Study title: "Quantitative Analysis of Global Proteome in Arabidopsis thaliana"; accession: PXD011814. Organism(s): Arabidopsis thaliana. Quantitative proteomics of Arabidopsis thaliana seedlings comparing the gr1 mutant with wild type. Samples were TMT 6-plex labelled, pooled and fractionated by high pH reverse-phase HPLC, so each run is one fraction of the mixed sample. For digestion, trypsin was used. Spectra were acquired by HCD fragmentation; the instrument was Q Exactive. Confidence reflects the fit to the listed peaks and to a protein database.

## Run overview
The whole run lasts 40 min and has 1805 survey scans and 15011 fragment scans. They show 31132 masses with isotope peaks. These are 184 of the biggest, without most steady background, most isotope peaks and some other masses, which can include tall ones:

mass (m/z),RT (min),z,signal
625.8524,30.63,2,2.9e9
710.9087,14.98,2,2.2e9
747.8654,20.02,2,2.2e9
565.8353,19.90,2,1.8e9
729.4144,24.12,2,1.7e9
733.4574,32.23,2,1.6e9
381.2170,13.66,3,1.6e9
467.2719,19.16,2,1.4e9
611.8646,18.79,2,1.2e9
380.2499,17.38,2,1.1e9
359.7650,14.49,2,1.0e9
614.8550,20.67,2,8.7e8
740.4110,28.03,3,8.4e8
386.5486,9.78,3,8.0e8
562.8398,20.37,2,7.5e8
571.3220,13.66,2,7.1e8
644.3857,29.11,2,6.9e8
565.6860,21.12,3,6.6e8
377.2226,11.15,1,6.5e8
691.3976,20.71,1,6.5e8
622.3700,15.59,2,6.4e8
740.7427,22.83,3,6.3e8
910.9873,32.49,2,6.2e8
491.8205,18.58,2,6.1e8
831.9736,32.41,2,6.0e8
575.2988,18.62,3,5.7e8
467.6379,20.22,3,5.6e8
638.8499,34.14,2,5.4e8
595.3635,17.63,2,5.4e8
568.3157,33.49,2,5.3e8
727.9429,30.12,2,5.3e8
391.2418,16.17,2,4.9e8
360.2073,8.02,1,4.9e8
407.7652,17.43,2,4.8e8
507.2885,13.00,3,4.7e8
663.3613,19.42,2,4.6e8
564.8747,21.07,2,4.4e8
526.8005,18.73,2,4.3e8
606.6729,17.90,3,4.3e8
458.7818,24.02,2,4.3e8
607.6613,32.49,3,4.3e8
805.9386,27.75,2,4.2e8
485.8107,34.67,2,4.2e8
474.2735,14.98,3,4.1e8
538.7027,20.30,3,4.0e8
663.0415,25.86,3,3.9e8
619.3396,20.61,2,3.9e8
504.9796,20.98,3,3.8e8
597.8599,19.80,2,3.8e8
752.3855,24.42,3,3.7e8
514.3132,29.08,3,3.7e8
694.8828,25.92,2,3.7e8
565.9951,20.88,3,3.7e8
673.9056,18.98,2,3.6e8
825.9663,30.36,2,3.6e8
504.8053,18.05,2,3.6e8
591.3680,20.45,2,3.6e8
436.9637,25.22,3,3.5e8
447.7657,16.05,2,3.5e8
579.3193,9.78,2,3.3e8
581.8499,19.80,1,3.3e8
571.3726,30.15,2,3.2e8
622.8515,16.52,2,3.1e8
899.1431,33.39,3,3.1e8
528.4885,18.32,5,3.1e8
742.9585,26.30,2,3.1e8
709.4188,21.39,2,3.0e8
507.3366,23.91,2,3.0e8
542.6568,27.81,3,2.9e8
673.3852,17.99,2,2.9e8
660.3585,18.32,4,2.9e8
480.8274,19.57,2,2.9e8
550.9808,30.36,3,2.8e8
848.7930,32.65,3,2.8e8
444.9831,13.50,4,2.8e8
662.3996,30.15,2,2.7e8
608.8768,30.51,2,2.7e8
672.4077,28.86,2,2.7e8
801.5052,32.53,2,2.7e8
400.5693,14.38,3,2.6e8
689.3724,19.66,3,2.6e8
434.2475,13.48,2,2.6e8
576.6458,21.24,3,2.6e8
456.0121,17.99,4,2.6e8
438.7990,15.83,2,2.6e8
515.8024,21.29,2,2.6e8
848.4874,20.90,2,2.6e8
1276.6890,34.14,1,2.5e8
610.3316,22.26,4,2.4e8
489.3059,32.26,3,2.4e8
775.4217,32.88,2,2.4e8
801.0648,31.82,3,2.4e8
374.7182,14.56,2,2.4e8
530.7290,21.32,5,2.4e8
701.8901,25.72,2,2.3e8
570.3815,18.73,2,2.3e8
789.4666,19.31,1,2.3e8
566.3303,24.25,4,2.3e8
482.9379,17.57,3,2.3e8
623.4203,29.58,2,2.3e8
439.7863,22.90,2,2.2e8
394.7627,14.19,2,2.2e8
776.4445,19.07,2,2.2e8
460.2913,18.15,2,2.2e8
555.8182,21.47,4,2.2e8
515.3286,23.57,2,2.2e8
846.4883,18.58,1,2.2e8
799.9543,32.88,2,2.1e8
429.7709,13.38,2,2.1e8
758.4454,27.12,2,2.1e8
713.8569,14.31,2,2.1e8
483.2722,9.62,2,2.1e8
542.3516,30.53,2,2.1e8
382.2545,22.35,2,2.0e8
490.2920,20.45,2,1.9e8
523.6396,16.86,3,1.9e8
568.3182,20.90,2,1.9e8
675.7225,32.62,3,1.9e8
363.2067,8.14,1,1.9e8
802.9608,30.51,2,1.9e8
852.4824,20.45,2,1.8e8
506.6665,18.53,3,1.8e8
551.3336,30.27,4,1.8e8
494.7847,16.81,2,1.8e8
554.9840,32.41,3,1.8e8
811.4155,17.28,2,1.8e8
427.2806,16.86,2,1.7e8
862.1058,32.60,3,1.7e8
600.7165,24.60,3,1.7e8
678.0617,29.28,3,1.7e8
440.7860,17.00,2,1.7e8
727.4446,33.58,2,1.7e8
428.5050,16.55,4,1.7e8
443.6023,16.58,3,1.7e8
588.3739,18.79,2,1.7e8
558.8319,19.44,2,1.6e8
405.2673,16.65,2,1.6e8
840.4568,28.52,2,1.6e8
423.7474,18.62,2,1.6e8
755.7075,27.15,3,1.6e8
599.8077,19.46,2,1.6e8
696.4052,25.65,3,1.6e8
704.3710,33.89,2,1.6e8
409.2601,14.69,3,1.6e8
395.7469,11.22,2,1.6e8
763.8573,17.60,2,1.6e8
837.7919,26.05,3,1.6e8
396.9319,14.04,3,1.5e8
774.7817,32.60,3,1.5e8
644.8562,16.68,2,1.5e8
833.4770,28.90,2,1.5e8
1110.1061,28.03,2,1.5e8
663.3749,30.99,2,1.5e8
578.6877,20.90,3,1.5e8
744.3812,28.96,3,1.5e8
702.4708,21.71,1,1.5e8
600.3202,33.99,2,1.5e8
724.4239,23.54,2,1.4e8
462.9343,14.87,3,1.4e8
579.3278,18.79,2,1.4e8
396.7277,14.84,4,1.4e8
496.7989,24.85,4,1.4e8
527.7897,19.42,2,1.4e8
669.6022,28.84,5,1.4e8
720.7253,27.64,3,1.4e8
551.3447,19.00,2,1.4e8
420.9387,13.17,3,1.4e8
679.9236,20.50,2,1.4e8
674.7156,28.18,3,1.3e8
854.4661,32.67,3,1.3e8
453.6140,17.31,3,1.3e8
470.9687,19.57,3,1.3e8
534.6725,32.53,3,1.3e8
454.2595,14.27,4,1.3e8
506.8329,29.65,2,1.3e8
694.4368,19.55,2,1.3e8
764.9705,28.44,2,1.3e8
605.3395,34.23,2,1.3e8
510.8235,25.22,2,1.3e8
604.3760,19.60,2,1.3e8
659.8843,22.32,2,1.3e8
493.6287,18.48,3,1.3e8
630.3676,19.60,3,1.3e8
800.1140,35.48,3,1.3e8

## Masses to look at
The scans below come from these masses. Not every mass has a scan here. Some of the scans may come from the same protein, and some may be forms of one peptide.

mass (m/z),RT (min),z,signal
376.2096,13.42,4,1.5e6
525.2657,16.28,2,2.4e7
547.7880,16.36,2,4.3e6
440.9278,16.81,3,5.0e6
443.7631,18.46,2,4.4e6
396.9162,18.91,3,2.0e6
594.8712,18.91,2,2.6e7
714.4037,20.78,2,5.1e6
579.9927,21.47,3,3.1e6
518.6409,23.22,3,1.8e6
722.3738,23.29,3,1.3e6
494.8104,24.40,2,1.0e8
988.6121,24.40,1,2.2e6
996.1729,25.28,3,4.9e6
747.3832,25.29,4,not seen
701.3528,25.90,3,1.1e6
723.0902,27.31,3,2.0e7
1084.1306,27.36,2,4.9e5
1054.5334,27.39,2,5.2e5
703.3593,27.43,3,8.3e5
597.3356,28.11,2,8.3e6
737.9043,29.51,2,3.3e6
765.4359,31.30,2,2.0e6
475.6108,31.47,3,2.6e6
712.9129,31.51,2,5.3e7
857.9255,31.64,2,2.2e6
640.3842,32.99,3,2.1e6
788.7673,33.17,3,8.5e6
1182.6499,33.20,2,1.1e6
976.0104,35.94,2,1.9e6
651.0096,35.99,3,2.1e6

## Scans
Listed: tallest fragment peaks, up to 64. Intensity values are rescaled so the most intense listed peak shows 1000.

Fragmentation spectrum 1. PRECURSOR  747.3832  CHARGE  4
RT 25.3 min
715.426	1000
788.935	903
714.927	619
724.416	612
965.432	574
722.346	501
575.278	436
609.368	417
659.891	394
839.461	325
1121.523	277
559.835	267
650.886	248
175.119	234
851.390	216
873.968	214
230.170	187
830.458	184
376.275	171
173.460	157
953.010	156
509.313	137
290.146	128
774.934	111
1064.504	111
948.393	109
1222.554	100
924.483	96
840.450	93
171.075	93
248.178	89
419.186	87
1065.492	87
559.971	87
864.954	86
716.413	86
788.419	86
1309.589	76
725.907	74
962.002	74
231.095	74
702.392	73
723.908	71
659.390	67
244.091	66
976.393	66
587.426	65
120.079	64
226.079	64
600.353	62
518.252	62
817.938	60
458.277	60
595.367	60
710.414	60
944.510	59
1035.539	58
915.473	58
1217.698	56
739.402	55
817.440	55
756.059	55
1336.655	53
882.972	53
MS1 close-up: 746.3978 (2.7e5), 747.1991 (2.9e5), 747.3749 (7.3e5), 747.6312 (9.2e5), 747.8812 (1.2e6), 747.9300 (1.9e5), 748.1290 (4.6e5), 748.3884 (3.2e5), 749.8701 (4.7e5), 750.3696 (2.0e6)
Candidate peptides:
* (+229.16)-K(+229.16)FPGETVTEETSTGVNEFGVEDR	0.99
Protein: Protein CURVATURE THYLAKOID 1D, chloroplastic (CURT1D, Q8LDD3)
Labelled peaks: 175.119 y1; 290.146 y2; 419.186 y3; 518.252 y4; 575.278 y5; 722.346 y6; 851.390 y7; 965.432 y8; 1064.504 y9; 1121.523 y10; 1222.554 y11; 1309.589 y12; 587.426 b1; 509.313 b5^2; 559.835 b6^2; 609.368 b7^2; 659.891 b8^2; 724.416 b9^2; 788.935 b10^2; 839.461 b11^2; 882.972 b12^2; 962.002 b14^2; 948.393 y8-17; 650.886 b8-18^2; 830.458 b11-18^2; 873.968 b12-18^2; 924.483 b13-18^2; 953.010 b14-18^2; 231.095 ET internal; 244.091 NE internal; 120.079 imm(F); 230.170 cleaved tag

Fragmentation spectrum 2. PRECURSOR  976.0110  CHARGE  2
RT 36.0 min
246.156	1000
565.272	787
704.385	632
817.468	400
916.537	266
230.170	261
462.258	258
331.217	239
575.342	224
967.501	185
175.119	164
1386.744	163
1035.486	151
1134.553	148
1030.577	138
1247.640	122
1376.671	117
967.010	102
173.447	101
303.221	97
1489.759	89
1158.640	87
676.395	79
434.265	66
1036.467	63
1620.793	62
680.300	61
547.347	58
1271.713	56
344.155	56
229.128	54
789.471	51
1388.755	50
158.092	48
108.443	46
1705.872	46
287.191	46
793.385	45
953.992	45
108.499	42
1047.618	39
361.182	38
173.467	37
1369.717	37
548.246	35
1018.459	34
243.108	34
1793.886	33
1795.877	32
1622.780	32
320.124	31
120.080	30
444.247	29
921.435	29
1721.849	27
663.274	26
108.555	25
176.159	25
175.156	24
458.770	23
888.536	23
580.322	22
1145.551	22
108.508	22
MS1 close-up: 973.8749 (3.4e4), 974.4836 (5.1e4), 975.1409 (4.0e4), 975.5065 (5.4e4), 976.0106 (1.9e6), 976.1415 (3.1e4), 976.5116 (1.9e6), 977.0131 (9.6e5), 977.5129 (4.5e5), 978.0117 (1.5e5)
Candidate peptides:
* (+229.16)-TMLEIVNQLDGFDAR	0.99
Protein: 26S proteasome regulatory subunit 7 homolog A (RPT1A, Q9SSB5)
Labelled peaks: 175.119 y1; 246.156 y2; 361.182 y3; 565.272 y5; 680.300 y6; 793.385 y7; 921.435 y8; 1035.486 y9; 1134.553 y10; 1247.640 y11; 1376.671 y12; 1489.759 y13; 1620.793 y14; 331.217 b1; 462.258 b2; 575.342 b3; 704.385 b4; 817.468 b5; 916.537 b6; 1030.577 b7; 1158.640 b8; 1271.713 b9; 1386.744 b10; 1705.872 b13; 158.092 y1-17; 229.128 y2-17; 344.155 y3-17; 548.246 y5-17; 663.274 y6-17; 1018.459 y9-17; 444.247 b2-18; 1369.717 b10-17; 303.221 a1; 434.265 a2; 547.347 a3; 789.471 a5; 888.536 a6; 967.010 precursor-18^2; 967.501 precursor-17^2; 243.108 NQ internal; 320.124 DGF internal; 120.080 imm(F); 230.170 cleaved tag

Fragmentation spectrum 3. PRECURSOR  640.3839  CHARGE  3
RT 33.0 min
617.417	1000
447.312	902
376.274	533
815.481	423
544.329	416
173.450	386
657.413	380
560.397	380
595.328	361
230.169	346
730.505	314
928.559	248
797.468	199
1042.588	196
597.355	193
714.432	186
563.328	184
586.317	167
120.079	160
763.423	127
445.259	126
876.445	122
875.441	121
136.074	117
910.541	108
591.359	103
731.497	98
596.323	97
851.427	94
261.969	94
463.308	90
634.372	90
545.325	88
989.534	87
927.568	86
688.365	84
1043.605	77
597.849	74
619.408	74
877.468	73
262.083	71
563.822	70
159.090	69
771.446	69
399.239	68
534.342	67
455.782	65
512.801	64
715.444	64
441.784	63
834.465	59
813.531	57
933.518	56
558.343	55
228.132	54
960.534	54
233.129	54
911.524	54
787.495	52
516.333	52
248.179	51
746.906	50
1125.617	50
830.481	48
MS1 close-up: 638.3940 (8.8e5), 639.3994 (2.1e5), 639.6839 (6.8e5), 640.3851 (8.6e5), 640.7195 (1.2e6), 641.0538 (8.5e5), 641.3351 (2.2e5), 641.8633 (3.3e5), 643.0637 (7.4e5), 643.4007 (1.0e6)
Candidate peptides:
* (+229.16)-TNVIGTLNM(+15.99)LGLAK(+229.16)	0.99
Protein: UDP-glucuronic acid decarboxylase 5 (UXS5, Q9SN95) (or a close relative)
Labelled peaks: 376.274 y1; 447.312 y2; 560.397 y3; 617.417 y4; 730.505 y5; 445.259 b2; 544.329 b3; 657.413 b4; 714.432 b5; 815.481 b6; 928.559 b7; 797.468 b6-18; 910.541 b7-18; 516.333 a3; 634.372 precursor-18^3; 228.132 LN internal; 262.083 NM(+15.99) internal; 230.169 cleaved tag

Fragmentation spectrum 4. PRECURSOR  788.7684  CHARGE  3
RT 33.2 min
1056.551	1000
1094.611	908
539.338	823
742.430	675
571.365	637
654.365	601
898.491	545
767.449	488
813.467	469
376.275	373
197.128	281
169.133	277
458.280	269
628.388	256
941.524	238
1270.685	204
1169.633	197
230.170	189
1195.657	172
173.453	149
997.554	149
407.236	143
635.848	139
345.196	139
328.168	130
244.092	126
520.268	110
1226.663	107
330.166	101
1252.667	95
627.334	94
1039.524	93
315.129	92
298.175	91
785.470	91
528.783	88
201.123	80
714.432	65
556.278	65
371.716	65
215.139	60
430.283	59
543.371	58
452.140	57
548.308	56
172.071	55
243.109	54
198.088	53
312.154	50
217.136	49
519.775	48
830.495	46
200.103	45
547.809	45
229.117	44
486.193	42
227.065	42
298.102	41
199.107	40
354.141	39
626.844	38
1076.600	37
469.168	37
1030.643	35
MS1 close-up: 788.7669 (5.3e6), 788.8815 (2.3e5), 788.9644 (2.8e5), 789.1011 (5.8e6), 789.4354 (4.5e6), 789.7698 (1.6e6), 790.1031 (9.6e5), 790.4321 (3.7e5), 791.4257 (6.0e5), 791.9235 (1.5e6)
Candidate peptides:
* (+229.16)-DLIGNAQDITPVMLDYK(+229.16)	0.99
Protein: Phosphoserine aminotransferase 1, chloroplastic (PSAT1, Q96255)
Labelled peaks: 376.275 y1; 539.338 y2; 654.365 y3; 767.449 y4; 898.491 y5; 997.554 y6; 1094.611 y7; 547.809 y7^2; 1195.657 y8; 345.196 b1; 458.280 b2; 571.365 b3; 628.388 b4; 742.430 b5; 813.467 b6; 941.524 b7; 1056.551 b8; 1169.633 b9; 1270.685 b10; 1076.600 y7-18; 1039.524 b8-17; 1252.667 b10-18; 430.283 a2; 543.371 a3; 714.432 a5; 785.470 a6; 169.133 PV-28 internal; 172.071 GN internal; 197.128 PV internal; 199.107 TP internal; 200.103 AQ internal; 201.123 DI-28 internal; 215.139 IT internal; 229.117 DI internal; 243.109 GNA internal; 244.092 QD internal; 298.175 TPV internal; 312.154 DIT-18 internal; 315.129 AQD internal; 328.168 PVM internal; 330.166 DIT internal; 556.278 PVMLD internal; 230.170 cleaved tag; 548.308 y7^2+i

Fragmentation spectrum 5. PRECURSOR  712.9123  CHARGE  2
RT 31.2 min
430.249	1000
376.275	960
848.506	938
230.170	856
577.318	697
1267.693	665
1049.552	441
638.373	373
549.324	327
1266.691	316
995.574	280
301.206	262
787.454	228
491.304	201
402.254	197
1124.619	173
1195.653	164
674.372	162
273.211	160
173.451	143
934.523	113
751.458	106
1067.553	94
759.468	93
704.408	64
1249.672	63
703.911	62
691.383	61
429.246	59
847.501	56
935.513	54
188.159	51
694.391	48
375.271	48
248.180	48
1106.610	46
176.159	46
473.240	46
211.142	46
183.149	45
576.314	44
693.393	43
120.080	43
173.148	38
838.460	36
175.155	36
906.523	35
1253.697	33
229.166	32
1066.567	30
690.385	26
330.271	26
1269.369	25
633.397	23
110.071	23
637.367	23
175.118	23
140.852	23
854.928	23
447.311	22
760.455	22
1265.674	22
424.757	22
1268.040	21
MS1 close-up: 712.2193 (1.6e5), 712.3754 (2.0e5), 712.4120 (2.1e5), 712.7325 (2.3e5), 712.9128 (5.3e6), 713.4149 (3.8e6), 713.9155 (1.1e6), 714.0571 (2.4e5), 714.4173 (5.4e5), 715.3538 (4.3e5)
Candidate peptides:
* (+229.16)-AEFPIFDK(+229.16)	0.99
Protein: Probable glutathione peroxidase 3, mitochondrial (GPX3, O22850) (or a close relative)
Labelled peaks: 376.275 y1; 491.304 y2; 638.373 y3; 751.458 y4; 848.506 y5; 424.757 y5^2; 995.574 y6; 1124.619 y7; 301.206 b1; 430.249 b2; 577.318 b3; 674.372 b4; 787.454 b5; 934.523 b6; 1049.552 b7; 1106.610 y7-18; 273.211 a1; 402.254 a2; 549.324 a3; 906.523 a6; 703.911 precursor-18^2; 183.149 PI-28 internal; 211.142 PI internal; 473.240 PIFD internal; 120.080 imm(F); 230.170 cleaved tag; 704.408 precursor-18^2+i

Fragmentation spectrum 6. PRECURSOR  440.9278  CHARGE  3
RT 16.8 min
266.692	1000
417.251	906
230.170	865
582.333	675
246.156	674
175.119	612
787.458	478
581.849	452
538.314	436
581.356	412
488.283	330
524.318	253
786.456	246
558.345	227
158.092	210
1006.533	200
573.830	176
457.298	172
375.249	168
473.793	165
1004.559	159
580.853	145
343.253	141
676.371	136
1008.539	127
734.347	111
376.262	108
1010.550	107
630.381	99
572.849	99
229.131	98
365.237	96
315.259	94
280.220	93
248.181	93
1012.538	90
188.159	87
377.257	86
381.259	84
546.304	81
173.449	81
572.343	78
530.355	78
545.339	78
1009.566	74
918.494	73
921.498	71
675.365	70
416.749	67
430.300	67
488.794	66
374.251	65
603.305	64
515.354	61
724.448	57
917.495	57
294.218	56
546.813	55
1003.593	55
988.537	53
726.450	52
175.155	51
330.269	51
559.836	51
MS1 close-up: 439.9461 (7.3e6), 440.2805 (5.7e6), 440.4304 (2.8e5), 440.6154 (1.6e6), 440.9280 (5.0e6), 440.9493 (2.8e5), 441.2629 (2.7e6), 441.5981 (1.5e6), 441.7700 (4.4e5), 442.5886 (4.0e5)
Candidate peptides:
* (+229.16)-K(+229.16)MDLEAR	0.99
Protein: Vesicle transport v-SNARE 11 (VTI11, Q9SEL6) (or a close relative)
Labelled peaks: 175.119 y1; 246.156 y2; 488.283 y4; 603.305 y5; 734.347 y6; 294.218 b1^2; 417.251 b3^2; 473.793 b4^2; 538.314 b5^2; 573.830 b6^2; 158.092 y1-17; 229.131 y2-17; 230.170 cleaved tag

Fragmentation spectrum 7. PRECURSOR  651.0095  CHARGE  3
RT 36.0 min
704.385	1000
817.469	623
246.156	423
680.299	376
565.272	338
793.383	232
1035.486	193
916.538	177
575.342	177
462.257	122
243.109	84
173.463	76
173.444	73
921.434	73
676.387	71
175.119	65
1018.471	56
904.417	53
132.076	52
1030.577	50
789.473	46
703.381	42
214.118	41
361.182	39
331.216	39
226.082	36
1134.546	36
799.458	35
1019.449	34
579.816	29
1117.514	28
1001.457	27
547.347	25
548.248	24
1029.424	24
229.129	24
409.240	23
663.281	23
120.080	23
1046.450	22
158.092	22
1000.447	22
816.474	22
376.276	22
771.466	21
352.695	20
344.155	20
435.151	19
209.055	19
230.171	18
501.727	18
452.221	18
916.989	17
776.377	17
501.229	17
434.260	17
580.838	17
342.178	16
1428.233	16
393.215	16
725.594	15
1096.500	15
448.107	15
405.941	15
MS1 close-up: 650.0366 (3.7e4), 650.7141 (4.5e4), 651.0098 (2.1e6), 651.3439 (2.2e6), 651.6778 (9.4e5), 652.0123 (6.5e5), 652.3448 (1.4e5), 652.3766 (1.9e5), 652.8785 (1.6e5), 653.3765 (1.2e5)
The same neutral mass as scan 2, at another charge and at about the same time. The peaks in common include scan 2's y2, y3, y5, y6, y7, y8, y9 and y10.
Candidate peptides:
* (+229.16)-TMLEIVNQLDGFDAR	0.99
Protein: 26S proteasome regulatory subunit 7 homolog A (RPT1A, Q9SSB5)
Labelled peaks: 175.119 y1; 246.156 y2; 361.182 y3; 565.272 y5; 680.299 y6; 793.383 y7; 921.434 y8; 1035.486 y9; 1134.546 y10; 331.216 b1; 462.257 b2; 575.342 b3; 704.385 b4; 817.469 b5; 916.538 b6; 1030.577 b7; 158.092 y1-17; 229.129 y2-17; 344.155 y3-17; 548.248 y5-17; 904.417 y8-17; 452.221 y8-18^2; 1117.514 y10-17; 799.458 b5-18; 434.260 a2; 547.347 a3; 676.387 a4; 789.473 a5; 214.118 VN internal; 243.109 NQ internal; 342.178 VNQ internal; 435.151 DGFD internal; 120.080 imm(F); 230.171 cleaved tag

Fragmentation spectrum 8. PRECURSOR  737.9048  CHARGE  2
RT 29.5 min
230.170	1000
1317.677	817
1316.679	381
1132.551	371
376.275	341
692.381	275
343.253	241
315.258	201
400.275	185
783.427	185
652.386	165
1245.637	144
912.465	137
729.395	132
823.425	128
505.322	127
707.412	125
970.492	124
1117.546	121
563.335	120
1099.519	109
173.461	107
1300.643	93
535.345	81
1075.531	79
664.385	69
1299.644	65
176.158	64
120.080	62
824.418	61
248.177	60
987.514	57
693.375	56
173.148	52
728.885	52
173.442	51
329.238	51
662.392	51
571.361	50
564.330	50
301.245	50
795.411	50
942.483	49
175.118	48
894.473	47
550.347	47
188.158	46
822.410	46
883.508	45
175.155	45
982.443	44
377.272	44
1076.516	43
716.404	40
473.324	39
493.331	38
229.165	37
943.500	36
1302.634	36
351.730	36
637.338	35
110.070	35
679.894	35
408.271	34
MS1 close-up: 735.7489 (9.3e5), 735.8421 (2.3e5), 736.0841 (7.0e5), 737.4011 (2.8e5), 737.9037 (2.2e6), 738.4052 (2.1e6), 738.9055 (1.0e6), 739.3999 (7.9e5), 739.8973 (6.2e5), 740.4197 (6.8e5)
Candidate peptides:
* (+229.16)-IGYEMFEK(+229.16)	0.99
Protein: Outer envelope pore protein 21A, chloroplastic (OEP21A, Q6ID99)
Labelled peaks: 376.275 y1; 505.322 y2; 652.386 y3; 783.427 y4; 912.465 y5; 1075.531 y6; 1132.551 y7; 343.253 b1; 400.275 b2; 563.335 b3; 692.381 b4; 823.425 b5; 970.492 b6; 1099.519 b7; 315.258 a1; 535.345 a3; 664.385 a4; 729.395 precursor-17^2; 120.080 imm(F); 230.170 cleaved tag

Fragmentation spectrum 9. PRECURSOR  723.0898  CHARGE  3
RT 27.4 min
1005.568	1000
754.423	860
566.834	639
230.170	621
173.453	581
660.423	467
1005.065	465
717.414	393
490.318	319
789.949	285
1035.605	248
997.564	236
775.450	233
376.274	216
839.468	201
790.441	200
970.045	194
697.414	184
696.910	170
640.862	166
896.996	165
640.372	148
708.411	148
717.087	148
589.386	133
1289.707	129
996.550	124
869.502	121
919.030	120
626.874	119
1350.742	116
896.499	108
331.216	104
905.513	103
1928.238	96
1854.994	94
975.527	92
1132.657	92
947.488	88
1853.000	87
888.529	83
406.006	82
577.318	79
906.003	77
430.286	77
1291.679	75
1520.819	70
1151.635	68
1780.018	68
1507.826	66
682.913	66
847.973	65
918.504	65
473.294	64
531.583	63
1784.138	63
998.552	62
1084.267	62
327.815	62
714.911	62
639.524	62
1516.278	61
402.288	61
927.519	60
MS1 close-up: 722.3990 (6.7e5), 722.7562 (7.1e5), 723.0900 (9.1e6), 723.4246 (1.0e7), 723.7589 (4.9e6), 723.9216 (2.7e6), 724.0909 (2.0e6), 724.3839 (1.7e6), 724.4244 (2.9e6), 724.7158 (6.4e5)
Candidate peptides:
* (+229.16)-TVTEK(+229.16)DFLDAVNK(+229.16)	0.99
Protein: 26S proteasome regulatory subunit 7 homolog A (RPT1A, Q9SSB5)
Labelled peaks: 376.274 y1; 490.318 y2; 589.386 y3; 660.423 y4; 775.450 y5; 888.529 y6; 1035.605 y7; 869.502 y11^2; 919.030 y12^2; 331.216 b1; 430.286 b2; 1132.657 b6; 566.834 b6^2; 640.372 b7^2; 696.910 b8^2; 1507.826 b9; 754.423 b9^2; 789.949 b10^2; 839.468 b11^2; 896.499 b12^2; 473.294 y2-17; 402.288 a2; 717.087 precursor-18^3; 717.414 precursor-17^3; 230.170 cleaved tag; 697.414 b8^2+i; 896.996 b12^2+i

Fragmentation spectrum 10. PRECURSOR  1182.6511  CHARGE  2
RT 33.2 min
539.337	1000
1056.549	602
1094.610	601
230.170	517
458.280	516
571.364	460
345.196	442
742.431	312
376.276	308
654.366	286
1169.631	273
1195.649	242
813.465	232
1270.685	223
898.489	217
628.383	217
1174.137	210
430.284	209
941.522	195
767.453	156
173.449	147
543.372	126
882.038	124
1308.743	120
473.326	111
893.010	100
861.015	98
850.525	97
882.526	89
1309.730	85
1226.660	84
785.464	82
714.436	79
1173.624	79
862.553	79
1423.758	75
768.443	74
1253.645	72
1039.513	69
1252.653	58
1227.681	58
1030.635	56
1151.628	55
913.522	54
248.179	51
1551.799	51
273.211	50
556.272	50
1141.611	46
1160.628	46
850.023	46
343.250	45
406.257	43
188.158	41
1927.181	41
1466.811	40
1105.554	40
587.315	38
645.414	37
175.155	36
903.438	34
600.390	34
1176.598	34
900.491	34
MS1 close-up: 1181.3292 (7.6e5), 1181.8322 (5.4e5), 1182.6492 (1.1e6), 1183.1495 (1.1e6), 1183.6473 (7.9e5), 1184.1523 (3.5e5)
The same neutral mass as scan 4, at another charge and at about the same time. The peaks in common include that scan's b10, y1, y2, y3, y4, y5, y7 and y8.
Candidate peptides:
* (+229.16)-DLIGNAQDITPVMLDYK(+229.16)	0.99
Protein: Phosphoserine aminotransferase 1, chloroplastic (PSAT1, Q96255)
Labelled peaks: 376.276 y1; 539.337 y2; 654.366 y3; 767.453 y4; 898.489 y5; 1094.610 y7; 1195.649 y8; 1308.743 y9; 1423.758 y10; 345.196 b1; 458.280 b2; 571.364 b3; 628.383 b4; 742.431 b5; 813.465 b6; 941.522 b7; 1056.549 b8; 1169.631 b9; 1270.685 b10; 1466.811 b12; 1039.513 b8-17; 1151.628 b9-18; 1253.645 b10-17; 430.284 a2; 543.372 a3; 600.390 a4; 714.436 a5; 1174.137 precursor-17^2; 230.170 cleaved tag

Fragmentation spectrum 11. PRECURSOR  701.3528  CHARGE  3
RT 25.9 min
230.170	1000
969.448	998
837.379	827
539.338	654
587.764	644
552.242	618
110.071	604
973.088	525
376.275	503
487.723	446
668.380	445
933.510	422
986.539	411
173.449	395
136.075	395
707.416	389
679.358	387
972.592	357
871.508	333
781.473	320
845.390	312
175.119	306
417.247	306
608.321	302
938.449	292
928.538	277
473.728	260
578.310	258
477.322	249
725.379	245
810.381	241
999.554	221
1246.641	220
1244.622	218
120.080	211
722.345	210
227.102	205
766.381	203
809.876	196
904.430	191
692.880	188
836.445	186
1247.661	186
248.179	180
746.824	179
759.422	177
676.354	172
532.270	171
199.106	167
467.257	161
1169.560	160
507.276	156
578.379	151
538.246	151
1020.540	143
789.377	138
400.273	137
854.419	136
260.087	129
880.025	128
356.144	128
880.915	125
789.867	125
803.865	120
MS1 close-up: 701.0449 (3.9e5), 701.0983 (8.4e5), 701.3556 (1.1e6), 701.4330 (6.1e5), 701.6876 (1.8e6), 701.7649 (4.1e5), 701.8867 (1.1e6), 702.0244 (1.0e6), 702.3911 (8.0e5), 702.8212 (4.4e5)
Candidate peptides:
* (+229.16)-FETDDHEAFIEYK(+229.16)	0.99
Protein: hypothetical protein (AT9943_LOCUS1897, A0A7G2DV77)
Labelled peaks: 376.275 y1; 539.338 y2; 668.380 y3; 781.473 y4; 928.538 y5; 999.554 y6; 722.345 b4; 837.379 b5; 487.723 b6^2; 552.242 b7^2; 587.764 b8^2; 1247.661 y8-18; 854.419 y12-18^2; 110.071 imm(H); 120.080 imm(F); 136.075 imm(Y); 230.170 cleaved tag
Probable second peptide in the scan: (+229.16)-NYAFEDISPEETTK(+229.16) (3+), giving 477.322 y2; 507.276 b2; 578.310 b3; 707.416 y4; 725.379 b4; 933.510 y6; 969.448 b6; 1020.540 y7; 1169.560 b8

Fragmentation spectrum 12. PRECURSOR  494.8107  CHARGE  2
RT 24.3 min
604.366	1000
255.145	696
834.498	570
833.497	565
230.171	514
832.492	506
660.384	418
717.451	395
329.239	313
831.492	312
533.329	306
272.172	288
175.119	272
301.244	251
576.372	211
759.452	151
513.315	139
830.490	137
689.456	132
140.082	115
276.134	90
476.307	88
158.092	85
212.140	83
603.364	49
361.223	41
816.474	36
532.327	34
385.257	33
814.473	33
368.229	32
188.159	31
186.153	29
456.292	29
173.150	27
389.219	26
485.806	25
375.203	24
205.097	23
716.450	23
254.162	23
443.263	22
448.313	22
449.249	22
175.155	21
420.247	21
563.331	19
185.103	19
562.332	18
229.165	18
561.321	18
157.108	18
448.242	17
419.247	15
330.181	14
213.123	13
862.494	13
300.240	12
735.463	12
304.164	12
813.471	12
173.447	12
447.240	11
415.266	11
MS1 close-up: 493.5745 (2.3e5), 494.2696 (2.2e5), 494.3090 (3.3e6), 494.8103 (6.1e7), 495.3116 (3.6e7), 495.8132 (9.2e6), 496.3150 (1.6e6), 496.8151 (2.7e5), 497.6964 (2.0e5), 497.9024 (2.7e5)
Candidate peptides:
* (+229.16)-VFGAIPR	0.99
Protein: Large ribosomal subunit protein uL14c (rpl14, P56792)
Labelled peaks: 175.119 y1; 272.172 y2; 385.257 y3; 456.292 y4; 513.315 y5; 660.384 y6; 329.239 b1; 476.307 b2; 533.329 b3; 604.366 b4; 717.451 b5; 157.108 y1-18; 158.092 y1-17; 254.162 y2-18; 255.145 y2-17; 368.229 y3-17; 301.244 a1; 448.313 a2; 576.372 a4; 689.456 a5; 485.806 precursor-18^2; 205.097 FG internal; 276.134 FGA internal; 389.219 FGAI internal; 230.171 cleaved tag

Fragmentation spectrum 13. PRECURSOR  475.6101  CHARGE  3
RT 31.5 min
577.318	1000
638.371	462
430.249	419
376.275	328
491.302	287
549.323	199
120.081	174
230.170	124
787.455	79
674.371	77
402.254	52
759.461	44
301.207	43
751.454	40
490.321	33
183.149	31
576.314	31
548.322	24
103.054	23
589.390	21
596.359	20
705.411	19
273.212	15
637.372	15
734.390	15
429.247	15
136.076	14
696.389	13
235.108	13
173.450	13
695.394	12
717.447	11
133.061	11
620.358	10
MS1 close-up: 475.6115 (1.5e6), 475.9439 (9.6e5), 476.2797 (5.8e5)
Same neutral mass as scan 5, at another charge and at about the same time. Shared peaks include scan 5's b2, b3, b4, b5, y1, y2, y3 and y4.
Candidate peptides:
* (+229.16)-AEFPIFDK(+229.16)	0.99
Protein: Probable glutathione peroxidase 3, mitochondrial (GPX3, O22850) (or a close relative)
Labelled peaks: 376.275 y1; 491.302 y2; 638.371 y3; 751.454 y4; 301.207 b1; 430.249 b2; 577.318 b3; 674.371 b4; 787.455 b5; 620.358 y3-18; 273.212 a1; 402.254 a2; 549.323 a3; 759.461 a5; 120.081 imm(F); 230.170 cleaved tag

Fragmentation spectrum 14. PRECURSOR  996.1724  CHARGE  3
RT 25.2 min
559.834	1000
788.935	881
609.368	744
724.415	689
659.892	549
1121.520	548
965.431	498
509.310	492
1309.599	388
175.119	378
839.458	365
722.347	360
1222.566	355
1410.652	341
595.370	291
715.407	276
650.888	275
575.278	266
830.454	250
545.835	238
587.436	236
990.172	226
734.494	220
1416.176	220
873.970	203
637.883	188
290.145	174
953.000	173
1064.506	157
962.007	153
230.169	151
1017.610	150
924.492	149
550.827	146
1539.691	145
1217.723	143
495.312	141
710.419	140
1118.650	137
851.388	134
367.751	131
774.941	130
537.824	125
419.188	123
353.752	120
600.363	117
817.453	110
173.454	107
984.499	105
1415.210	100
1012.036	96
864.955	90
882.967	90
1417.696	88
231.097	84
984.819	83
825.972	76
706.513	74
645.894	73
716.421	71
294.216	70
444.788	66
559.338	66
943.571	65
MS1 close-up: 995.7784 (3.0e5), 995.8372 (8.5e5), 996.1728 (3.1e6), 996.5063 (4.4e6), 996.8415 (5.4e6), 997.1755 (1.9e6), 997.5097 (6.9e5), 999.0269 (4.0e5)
Same neutral mass as scan 1, at another charge and at about the same time. Shared peaks include scan 1's y5, y6, y7, y8, y9, y10, y11 and y12.
Candidate peptides:
* (+229.16)-K(+229.16)FPGETVTEETSTGVNEFGVEDR	0.99
Protein: Protein CURVATURE THYLAKOID 1D, chloroplastic (CURT1D, Q8LDD3)
Labelled peaks: 175.119 y1; 290.145 y2; 419.188 y3; 575.278 y5; 722.347 y6; 851.388 y7; 965.431 y8; 1064.506 y9; 1121.520 y10; 1222.566 y11; 1309.599 y12; 1410.652 y13; 1539.691 y14; 294.216 b1^2; 734.494 b2; 367.751 b2^2; 444.788 b4^2; 1017.610 b5; 509.310 b5^2; 1118.650 b6; 559.834 b6^2; 1217.723 b7; 609.368 b7^2; 659.892 b8^2; 724.415 b9^2; 788.935 b10^2; 839.458 b11^2; 882.967 b12^2; 962.007 b14^2; 550.827 b6-18^2; 600.363 b7-18^2; 650.888 b8-18^2; 715.407 b9-18^2; 830.454 b11-18^2; 873.970 b12-18^2; 924.492 b13-18^2; 953.000 b14-18^2; 990.172 precursor-18^3; 231.097 ET internal; 230.169 cleaved tag

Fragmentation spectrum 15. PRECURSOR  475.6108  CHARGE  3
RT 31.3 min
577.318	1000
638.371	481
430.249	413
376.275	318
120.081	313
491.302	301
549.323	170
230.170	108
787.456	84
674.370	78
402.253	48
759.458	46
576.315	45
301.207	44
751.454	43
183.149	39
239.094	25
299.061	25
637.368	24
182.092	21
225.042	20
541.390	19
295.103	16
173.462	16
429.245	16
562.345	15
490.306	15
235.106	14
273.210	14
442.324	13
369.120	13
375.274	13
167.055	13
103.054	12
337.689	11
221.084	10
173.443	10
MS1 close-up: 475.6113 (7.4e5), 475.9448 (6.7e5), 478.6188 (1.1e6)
Same neutral mass as scan 5, at another charge and at about the same time. Recurring here: that scan's b2, b3, b4, b5, y1, y2, y3 and y4.
Candidate peptides:
* (+229.16)-AEFPIFDK(+229.16)	0.99
Protein: Probable glutathione peroxidase 3, mitochondrial (GPX3, O22850) (or a close relative)
Labelled peaks: 376.275 y1; 491.302 y2; 638.371 y3; 751.454 y4; 301.207 b1; 430.249 b2; 577.318 b3; 674.370 b4; 787.456 b5; 273.210 a1; 402.253 a2; 549.323 a3; 759.458 a5; 120.081 imm(F); 230.170 cleaved tag

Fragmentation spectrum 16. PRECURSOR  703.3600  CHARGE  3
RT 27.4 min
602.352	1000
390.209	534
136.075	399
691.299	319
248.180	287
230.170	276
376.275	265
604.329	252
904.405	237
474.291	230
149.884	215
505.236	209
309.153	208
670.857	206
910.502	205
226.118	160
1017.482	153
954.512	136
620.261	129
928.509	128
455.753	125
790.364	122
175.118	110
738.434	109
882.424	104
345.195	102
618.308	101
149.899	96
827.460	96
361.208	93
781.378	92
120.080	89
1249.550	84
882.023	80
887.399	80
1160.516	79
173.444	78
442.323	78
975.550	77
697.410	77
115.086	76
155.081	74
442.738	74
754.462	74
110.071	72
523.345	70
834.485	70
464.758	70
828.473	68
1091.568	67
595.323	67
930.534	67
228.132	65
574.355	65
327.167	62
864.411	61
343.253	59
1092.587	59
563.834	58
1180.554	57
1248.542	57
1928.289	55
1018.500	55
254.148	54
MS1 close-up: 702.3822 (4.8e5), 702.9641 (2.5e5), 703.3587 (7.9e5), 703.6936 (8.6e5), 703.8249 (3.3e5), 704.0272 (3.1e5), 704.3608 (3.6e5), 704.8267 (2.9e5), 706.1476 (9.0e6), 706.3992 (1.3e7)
Candidate peptides:
* (+229.16)-MIQPQTYLNVADN(+0.98)SGAR	0.99
Protein: Large ribosomal subunit protein uL14c (rpl14, P56792)
Labelled peaks: 175.118 y1; 390.209 y4; 505.236 y5; 620.261 y6; 691.299 y7; 790.364 y8; 904.405 y9; 1017.482 y10; 1180.554 y11; 361.208 b1; 474.291 b2; 602.352 b3; 827.460 b5; 928.509 b6; 1091.568 b7; 910.502 b6-18; 574.355 a3; 226.118 QP internal; 228.132 LN internal; 309.153 PQT-18 internal; 327.167 PQT internal; 136.075 imm(Y); 230.170 cleaved tag

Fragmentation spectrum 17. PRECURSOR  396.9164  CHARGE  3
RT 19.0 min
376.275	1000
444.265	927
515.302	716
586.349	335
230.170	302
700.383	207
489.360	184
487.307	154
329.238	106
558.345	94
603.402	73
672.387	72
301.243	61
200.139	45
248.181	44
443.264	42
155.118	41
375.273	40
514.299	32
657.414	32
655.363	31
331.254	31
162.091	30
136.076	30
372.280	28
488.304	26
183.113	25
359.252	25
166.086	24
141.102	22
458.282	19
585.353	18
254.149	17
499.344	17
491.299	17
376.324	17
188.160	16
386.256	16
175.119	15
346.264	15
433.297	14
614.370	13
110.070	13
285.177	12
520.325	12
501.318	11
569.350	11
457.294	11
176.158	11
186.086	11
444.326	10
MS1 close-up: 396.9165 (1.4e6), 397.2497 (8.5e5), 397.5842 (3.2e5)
Candidate peptides:
* (+229.16)-VDAANIK(+229.16)	0.85
Protein: F19P19.12 protein (F19P19.12, P93818)
Labelled peaks: 376.275 y1; 489.360 y2; 603.402 y3; 329.238 b1; 444.265 b2; 515.302 b3; 700.383 b5; 359.252 y1-17; 657.414 y4-17; 301.243 a1; 487.307 a3; 672.387 a5; 186.086 AN internal; 230.170 cleaved tag

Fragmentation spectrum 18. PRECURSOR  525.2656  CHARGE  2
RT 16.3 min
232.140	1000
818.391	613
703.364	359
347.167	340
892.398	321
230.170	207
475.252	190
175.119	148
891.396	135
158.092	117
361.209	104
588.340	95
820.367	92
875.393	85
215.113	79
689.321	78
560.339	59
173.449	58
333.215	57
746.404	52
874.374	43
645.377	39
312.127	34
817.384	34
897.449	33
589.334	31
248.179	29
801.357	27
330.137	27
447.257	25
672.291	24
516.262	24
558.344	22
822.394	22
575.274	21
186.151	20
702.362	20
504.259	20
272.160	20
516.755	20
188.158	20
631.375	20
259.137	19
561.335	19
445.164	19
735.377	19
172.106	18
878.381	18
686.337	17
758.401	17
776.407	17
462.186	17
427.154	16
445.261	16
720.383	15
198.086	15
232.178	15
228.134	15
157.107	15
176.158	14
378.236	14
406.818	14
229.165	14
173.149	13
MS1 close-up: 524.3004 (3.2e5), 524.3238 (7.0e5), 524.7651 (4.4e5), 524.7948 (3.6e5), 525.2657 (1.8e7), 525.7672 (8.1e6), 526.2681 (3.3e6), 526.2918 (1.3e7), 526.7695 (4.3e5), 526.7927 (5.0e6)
Candidate peptides:
* (+229.16)-MNIDDGR	0.99
Protein: UDP-glucuronic acid decarboxylase 5 (UXS5, Q9SN95) (or a close relative)
Labelled peaks: 175.119 y1; 232.140 y2; 347.167 y3; 575.274 y5; 689.321 y6; 361.209 b1; 475.252 b2; 588.340 b3; 703.364 b4; 818.391 b5; 157.107 y1-18; 158.092 y1-17; 215.113 y2-17; 330.137 y3-17; 445.164 y4-17; 672.291 y6-17; 686.337 b4-17; 801.357 b5-17; 333.215 a1; 447.257 a2; 560.339 a3; 516.262 precursor-18^2; 516.755 precursor-17^2; 228.134 NI internal; 230.170 cleaved tag

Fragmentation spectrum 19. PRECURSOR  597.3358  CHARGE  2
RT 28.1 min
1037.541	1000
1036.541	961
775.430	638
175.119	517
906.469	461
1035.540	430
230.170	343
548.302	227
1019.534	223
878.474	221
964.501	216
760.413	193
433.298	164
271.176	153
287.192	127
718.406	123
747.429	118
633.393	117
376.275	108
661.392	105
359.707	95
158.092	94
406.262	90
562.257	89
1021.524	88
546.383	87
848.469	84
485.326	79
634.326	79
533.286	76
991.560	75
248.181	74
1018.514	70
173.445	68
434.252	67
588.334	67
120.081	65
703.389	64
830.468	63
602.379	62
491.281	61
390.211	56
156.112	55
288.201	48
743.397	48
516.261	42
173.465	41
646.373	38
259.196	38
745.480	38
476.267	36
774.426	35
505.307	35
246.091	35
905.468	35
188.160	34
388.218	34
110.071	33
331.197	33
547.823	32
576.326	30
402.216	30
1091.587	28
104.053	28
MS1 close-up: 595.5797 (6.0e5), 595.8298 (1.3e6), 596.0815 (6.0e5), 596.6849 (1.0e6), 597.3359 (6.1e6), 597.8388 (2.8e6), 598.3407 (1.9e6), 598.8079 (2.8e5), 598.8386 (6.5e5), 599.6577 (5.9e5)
Candidate peptides:
* (+229.16)-GFGGIGGMLR	0.99
Protein: Eukaryotic peptide chain release factor subunit 1-2 (ERF1-2, Q9LPV8)
Labelled peaks: 175.119 y1; 288.201 y2; 476.267 y4; 533.286 y5; 646.373 y6; 703.389 y7; 760.413 y8; 287.192 b1; 491.281 b3; 548.302 b4; 661.392 b5; 718.406 b6; 775.430 b7; 906.469 b8; 158.092 y1-17; 271.176 y2-17; 402.216 y3-17; 516.261 y5-17; 259.196 a1; 406.262 a2; 633.393 a5; 747.429 a7; 878.474 a8; 588.334 precursor-18^2; 246.091 GGM internal; 104.053 imm(M); 120.081 imm(F); 230.170 cleaved tag

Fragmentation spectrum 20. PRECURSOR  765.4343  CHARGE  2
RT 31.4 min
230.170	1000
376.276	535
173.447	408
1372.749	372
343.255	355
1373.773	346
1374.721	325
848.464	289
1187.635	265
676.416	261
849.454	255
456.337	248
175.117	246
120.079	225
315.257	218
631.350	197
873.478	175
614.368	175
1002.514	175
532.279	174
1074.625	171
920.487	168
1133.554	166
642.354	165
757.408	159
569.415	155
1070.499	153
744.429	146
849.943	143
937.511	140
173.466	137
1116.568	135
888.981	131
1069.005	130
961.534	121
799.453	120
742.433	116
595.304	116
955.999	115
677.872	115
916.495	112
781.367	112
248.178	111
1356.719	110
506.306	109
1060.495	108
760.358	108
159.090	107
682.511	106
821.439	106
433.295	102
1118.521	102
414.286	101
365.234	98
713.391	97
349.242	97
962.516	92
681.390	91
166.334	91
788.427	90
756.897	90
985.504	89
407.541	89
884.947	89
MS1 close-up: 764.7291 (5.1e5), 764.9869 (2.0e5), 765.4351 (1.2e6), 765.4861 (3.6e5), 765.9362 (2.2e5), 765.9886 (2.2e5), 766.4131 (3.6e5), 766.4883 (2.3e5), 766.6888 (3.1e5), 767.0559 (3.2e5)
Candidate peptides:
* (+229.16)-LAAEQGWLSLGR	0.70
Protein: At1g19690 (At1g19690, Q147R9), if the peptide is right
Labelled peaks: 175.117 y1; 788.427 y7; 916.495 y8; 1116.568 y10; 1187.635 y11; 343.255 b1; 414.286 b2; 614.368 b4; 742.433 b5; 799.453 b6; 315.257 a1; 159.090 imm(W); 230.170 cleaved tag

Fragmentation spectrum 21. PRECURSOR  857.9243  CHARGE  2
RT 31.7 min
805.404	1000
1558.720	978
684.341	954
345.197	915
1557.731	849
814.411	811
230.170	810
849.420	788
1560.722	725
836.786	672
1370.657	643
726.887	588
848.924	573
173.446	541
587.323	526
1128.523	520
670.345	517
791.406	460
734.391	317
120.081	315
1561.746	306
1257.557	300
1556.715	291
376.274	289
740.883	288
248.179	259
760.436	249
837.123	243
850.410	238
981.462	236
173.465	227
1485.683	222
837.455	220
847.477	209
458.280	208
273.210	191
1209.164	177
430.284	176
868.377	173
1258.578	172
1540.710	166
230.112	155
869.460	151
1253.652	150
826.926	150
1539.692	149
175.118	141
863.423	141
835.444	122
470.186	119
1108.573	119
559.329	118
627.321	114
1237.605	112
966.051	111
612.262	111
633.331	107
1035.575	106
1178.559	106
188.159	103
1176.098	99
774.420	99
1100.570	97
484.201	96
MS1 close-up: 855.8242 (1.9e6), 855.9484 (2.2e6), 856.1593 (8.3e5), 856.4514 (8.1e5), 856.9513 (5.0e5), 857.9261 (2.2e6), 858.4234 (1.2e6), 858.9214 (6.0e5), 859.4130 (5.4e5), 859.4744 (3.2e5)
Candidate peptides:
* (+229.16)-LDEFENFVESTR	0.35
* (+229.16)-DLEFENFVESTR	0.05
Two adjacent residues could be the other way round.
Protein: Cell cycle checkpoint protein RAD17 (RAD17, Q9MBA3), if the peptide is right
Labelled peaks under the best match: 175.118 y1; 981.462 y8; 1128.523 y9; 1257.557 y10; 458.280 b2; 587.323 b3; 734.391 b4; 863.423 b5; 1540.710 b11; 430.284 a2; 559.329 a3; 848.924 precursor-18^2; 849.420 precursor-17^2; 120.081 imm(F); 230.170 cleaved tag

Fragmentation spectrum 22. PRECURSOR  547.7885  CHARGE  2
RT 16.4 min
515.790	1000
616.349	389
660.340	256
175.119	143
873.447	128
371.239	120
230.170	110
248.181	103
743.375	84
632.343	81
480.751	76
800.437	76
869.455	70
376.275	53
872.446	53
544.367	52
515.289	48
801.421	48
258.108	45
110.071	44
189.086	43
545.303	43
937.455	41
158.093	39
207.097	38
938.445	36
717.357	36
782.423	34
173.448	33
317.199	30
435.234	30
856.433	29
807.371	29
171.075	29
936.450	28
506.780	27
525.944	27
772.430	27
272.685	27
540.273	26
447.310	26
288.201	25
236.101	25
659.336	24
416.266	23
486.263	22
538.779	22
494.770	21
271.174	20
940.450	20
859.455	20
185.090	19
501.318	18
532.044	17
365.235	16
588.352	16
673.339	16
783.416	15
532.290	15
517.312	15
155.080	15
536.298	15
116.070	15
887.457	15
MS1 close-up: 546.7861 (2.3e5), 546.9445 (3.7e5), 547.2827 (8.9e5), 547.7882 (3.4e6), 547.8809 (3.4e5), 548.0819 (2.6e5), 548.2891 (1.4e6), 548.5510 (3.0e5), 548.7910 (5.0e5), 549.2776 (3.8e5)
Candidate peptides:
* (+229.16)-SVEDM(+15.99)LR	0.99
Protein: Nucleusenvelope protein (At2g43630, Q8VYY8)
Labelled peaks: 175.119 y1; 288.201 y2; 435.234 y3; 317.199 b1; 416.266 b2; 545.303 b3; 660.340 b4; 807.371 b5; 158.093 y1-17; 271.174 y2-17; 371.239 y3-64; 486.263 y4-64; 743.375 b5-64; 517.312 a3; 632.343 a4; 515.790 precursor-64^2; 538.779 precursor-18^2; 230.170 cleaved tag

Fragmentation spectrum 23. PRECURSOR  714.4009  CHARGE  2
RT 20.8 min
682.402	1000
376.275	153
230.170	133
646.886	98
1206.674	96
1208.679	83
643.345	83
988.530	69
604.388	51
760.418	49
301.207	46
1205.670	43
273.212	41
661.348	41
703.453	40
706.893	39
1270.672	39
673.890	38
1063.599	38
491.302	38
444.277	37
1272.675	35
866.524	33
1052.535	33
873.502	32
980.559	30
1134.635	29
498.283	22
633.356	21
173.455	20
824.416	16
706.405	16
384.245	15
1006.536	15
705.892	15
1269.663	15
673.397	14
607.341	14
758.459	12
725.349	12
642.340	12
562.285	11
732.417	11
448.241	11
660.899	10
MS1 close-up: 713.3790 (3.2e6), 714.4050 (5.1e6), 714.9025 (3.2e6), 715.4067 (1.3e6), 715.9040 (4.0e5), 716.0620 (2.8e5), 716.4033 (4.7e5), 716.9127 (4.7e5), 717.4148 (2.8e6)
Candidate peptides:
* (+229.16)-AM(+15.99)NYVIDK(+229.16)	0.99
Protein: Probable voltage-gated potassium channel subunit beta (KAB1, O23016)
Labelled peaks: 376.275 y1; 491.302 y2; 604.388 y3; 703.453 y4; 866.524 y5; 980.559 y6; 301.207 b1; 448.241 b2; 562.285 b3; 725.349 b4; 824.416 b5; 1052.535 b7; 1063.599 y7-64; 384.245 b2-64; 498.283 b3-64; 661.348 b4-64; 760.418 b5-64; 873.502 b6-64; 988.530 b7-64; 273.212 a1; 682.402 precursor-64^2; 705.892 precursor-17^2; 230.170 cleaved tag

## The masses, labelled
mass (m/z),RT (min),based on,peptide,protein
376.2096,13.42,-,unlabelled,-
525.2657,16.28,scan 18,(+229.16)-MNIDDGR,UXS5 (or a close relative)
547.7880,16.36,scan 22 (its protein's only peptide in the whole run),(+229.16)-SVEDM(+15.99)LR,Nucleusenvelope protein (Q8VYY8) (rests on one peptide)
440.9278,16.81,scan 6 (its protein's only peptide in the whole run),(+229.16)-K(+229.16)MDLEAR,VTI11 (or a close relative) (rests on one peptide)
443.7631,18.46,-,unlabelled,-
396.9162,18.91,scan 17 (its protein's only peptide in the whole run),(+229.16)-VDAANIK(+229.16),F19P19.12 (rests on one peptide)
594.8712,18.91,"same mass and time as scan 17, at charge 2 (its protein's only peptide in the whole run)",(+229.16)-VDAANIK(+229.16),F19P19.12 (rests on one peptide)
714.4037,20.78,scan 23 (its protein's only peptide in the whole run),(+229.16)-AM(+15.99)NYVIDK(+229.16),KAB1 (rests on one peptide)
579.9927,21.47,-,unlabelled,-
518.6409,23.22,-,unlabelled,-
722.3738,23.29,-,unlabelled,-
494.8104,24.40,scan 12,(+229.16)-VFGAIPR,rpl14
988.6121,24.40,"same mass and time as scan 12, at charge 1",(+229.16)-VFGAIPR,rpl14
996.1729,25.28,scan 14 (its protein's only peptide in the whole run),(+229.16)-K(+229.16)FPGETVTEETSTGVNEFGVEDR,CURT1D (rests on one peptide)
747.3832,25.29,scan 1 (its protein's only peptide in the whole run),(+229.16)-K(+229.16)FPGETVTEETSTGVNEFGVEDR,CURT1D (rests on one peptide)
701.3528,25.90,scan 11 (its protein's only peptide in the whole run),(+229.16)-FETDDHEAFIEYK(+229.16),hypothetical protein (A0A7G2DV77) (rests on one peptide)
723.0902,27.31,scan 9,(+229.16)-TVTEK(+229.16)DFLDAVNK(+229.16),RPT1A
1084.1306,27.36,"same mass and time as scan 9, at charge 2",(+229.16)-TVTEK(+229.16)DFLDAVNK(+229.16),RPT1A
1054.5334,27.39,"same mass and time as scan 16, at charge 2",(+229.16)-MIQPQTYLNVADN(+0.98)SGAR,rpl14
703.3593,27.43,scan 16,(+229.16)-MIQPQTYLNVADN(+0.98)SGAR,rpl14
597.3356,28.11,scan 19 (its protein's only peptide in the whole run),(+229.16)-GFGGIGGMLR,ERF1-2 (rests on one peptide)
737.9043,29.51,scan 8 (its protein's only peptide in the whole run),(+229.16)-IGYEMFEK(+229.16),OEP21A (rests on one peptide)
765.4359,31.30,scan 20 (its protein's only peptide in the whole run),(+229.16)-LAAEQGWLSLGR (uncertain),"At1g19690 (Q147R9), if the peptide is right (rests on one peptide)"
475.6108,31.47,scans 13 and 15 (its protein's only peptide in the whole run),(+229.16)-AEFPIFDK(+229.16),GPX3 (or a close relative) (rests on one peptide)
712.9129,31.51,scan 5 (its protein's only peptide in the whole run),(+229.16)-AEFPIFDK(+229.16),GPX3 (or a close relative) (rests on one peptide)
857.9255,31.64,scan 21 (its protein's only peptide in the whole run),(+229.16)-LDEFENFVESTR (only a guess),"RAD17, if the peptide is right (rests on one peptide)"
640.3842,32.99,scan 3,(+229.16)-TNVIGTLNM(+15.99)LGLAK(+229.16),UXS5 (or a close relative)
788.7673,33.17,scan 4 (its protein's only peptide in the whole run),(+229.16)-DLIGNAQDITPVMLDYK(+229.16),PSAT1 (rests on one peptide)
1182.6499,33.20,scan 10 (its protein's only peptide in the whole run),(+229.16)-DLIGNAQDITPVMLDYK(+229.16),PSAT1 (rests on one peptide)
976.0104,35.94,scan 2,(+229.16)-TMLEIVNQLDGFDAR,RPT1A
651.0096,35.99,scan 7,(+229.16)-TMLEIVNQLDGFDAR,RPT1A

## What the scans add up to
- Scans 2, 7 and 9: 2 peptides of 26S proteasome regulatory subunit 7 homolog A (RPT1A, Q9SSB5). These scans cover residues 291-305 and 396-408 of its 426 residues.
- Scans 3 and 18: 2 peptides of UDP-glucuronic acid decarboxylase 5 (UXS5, Q9SN95). These scans cover residues 119-132 and 207-213 of its 341 residues. Each could also come from a close relative.
- Scans 12 and 16: 2 peptides of Large ribosomal subunit protein uL14c (rpl14, P56792). These scans cover residues 1-17 and 98-104 of its 122 residues.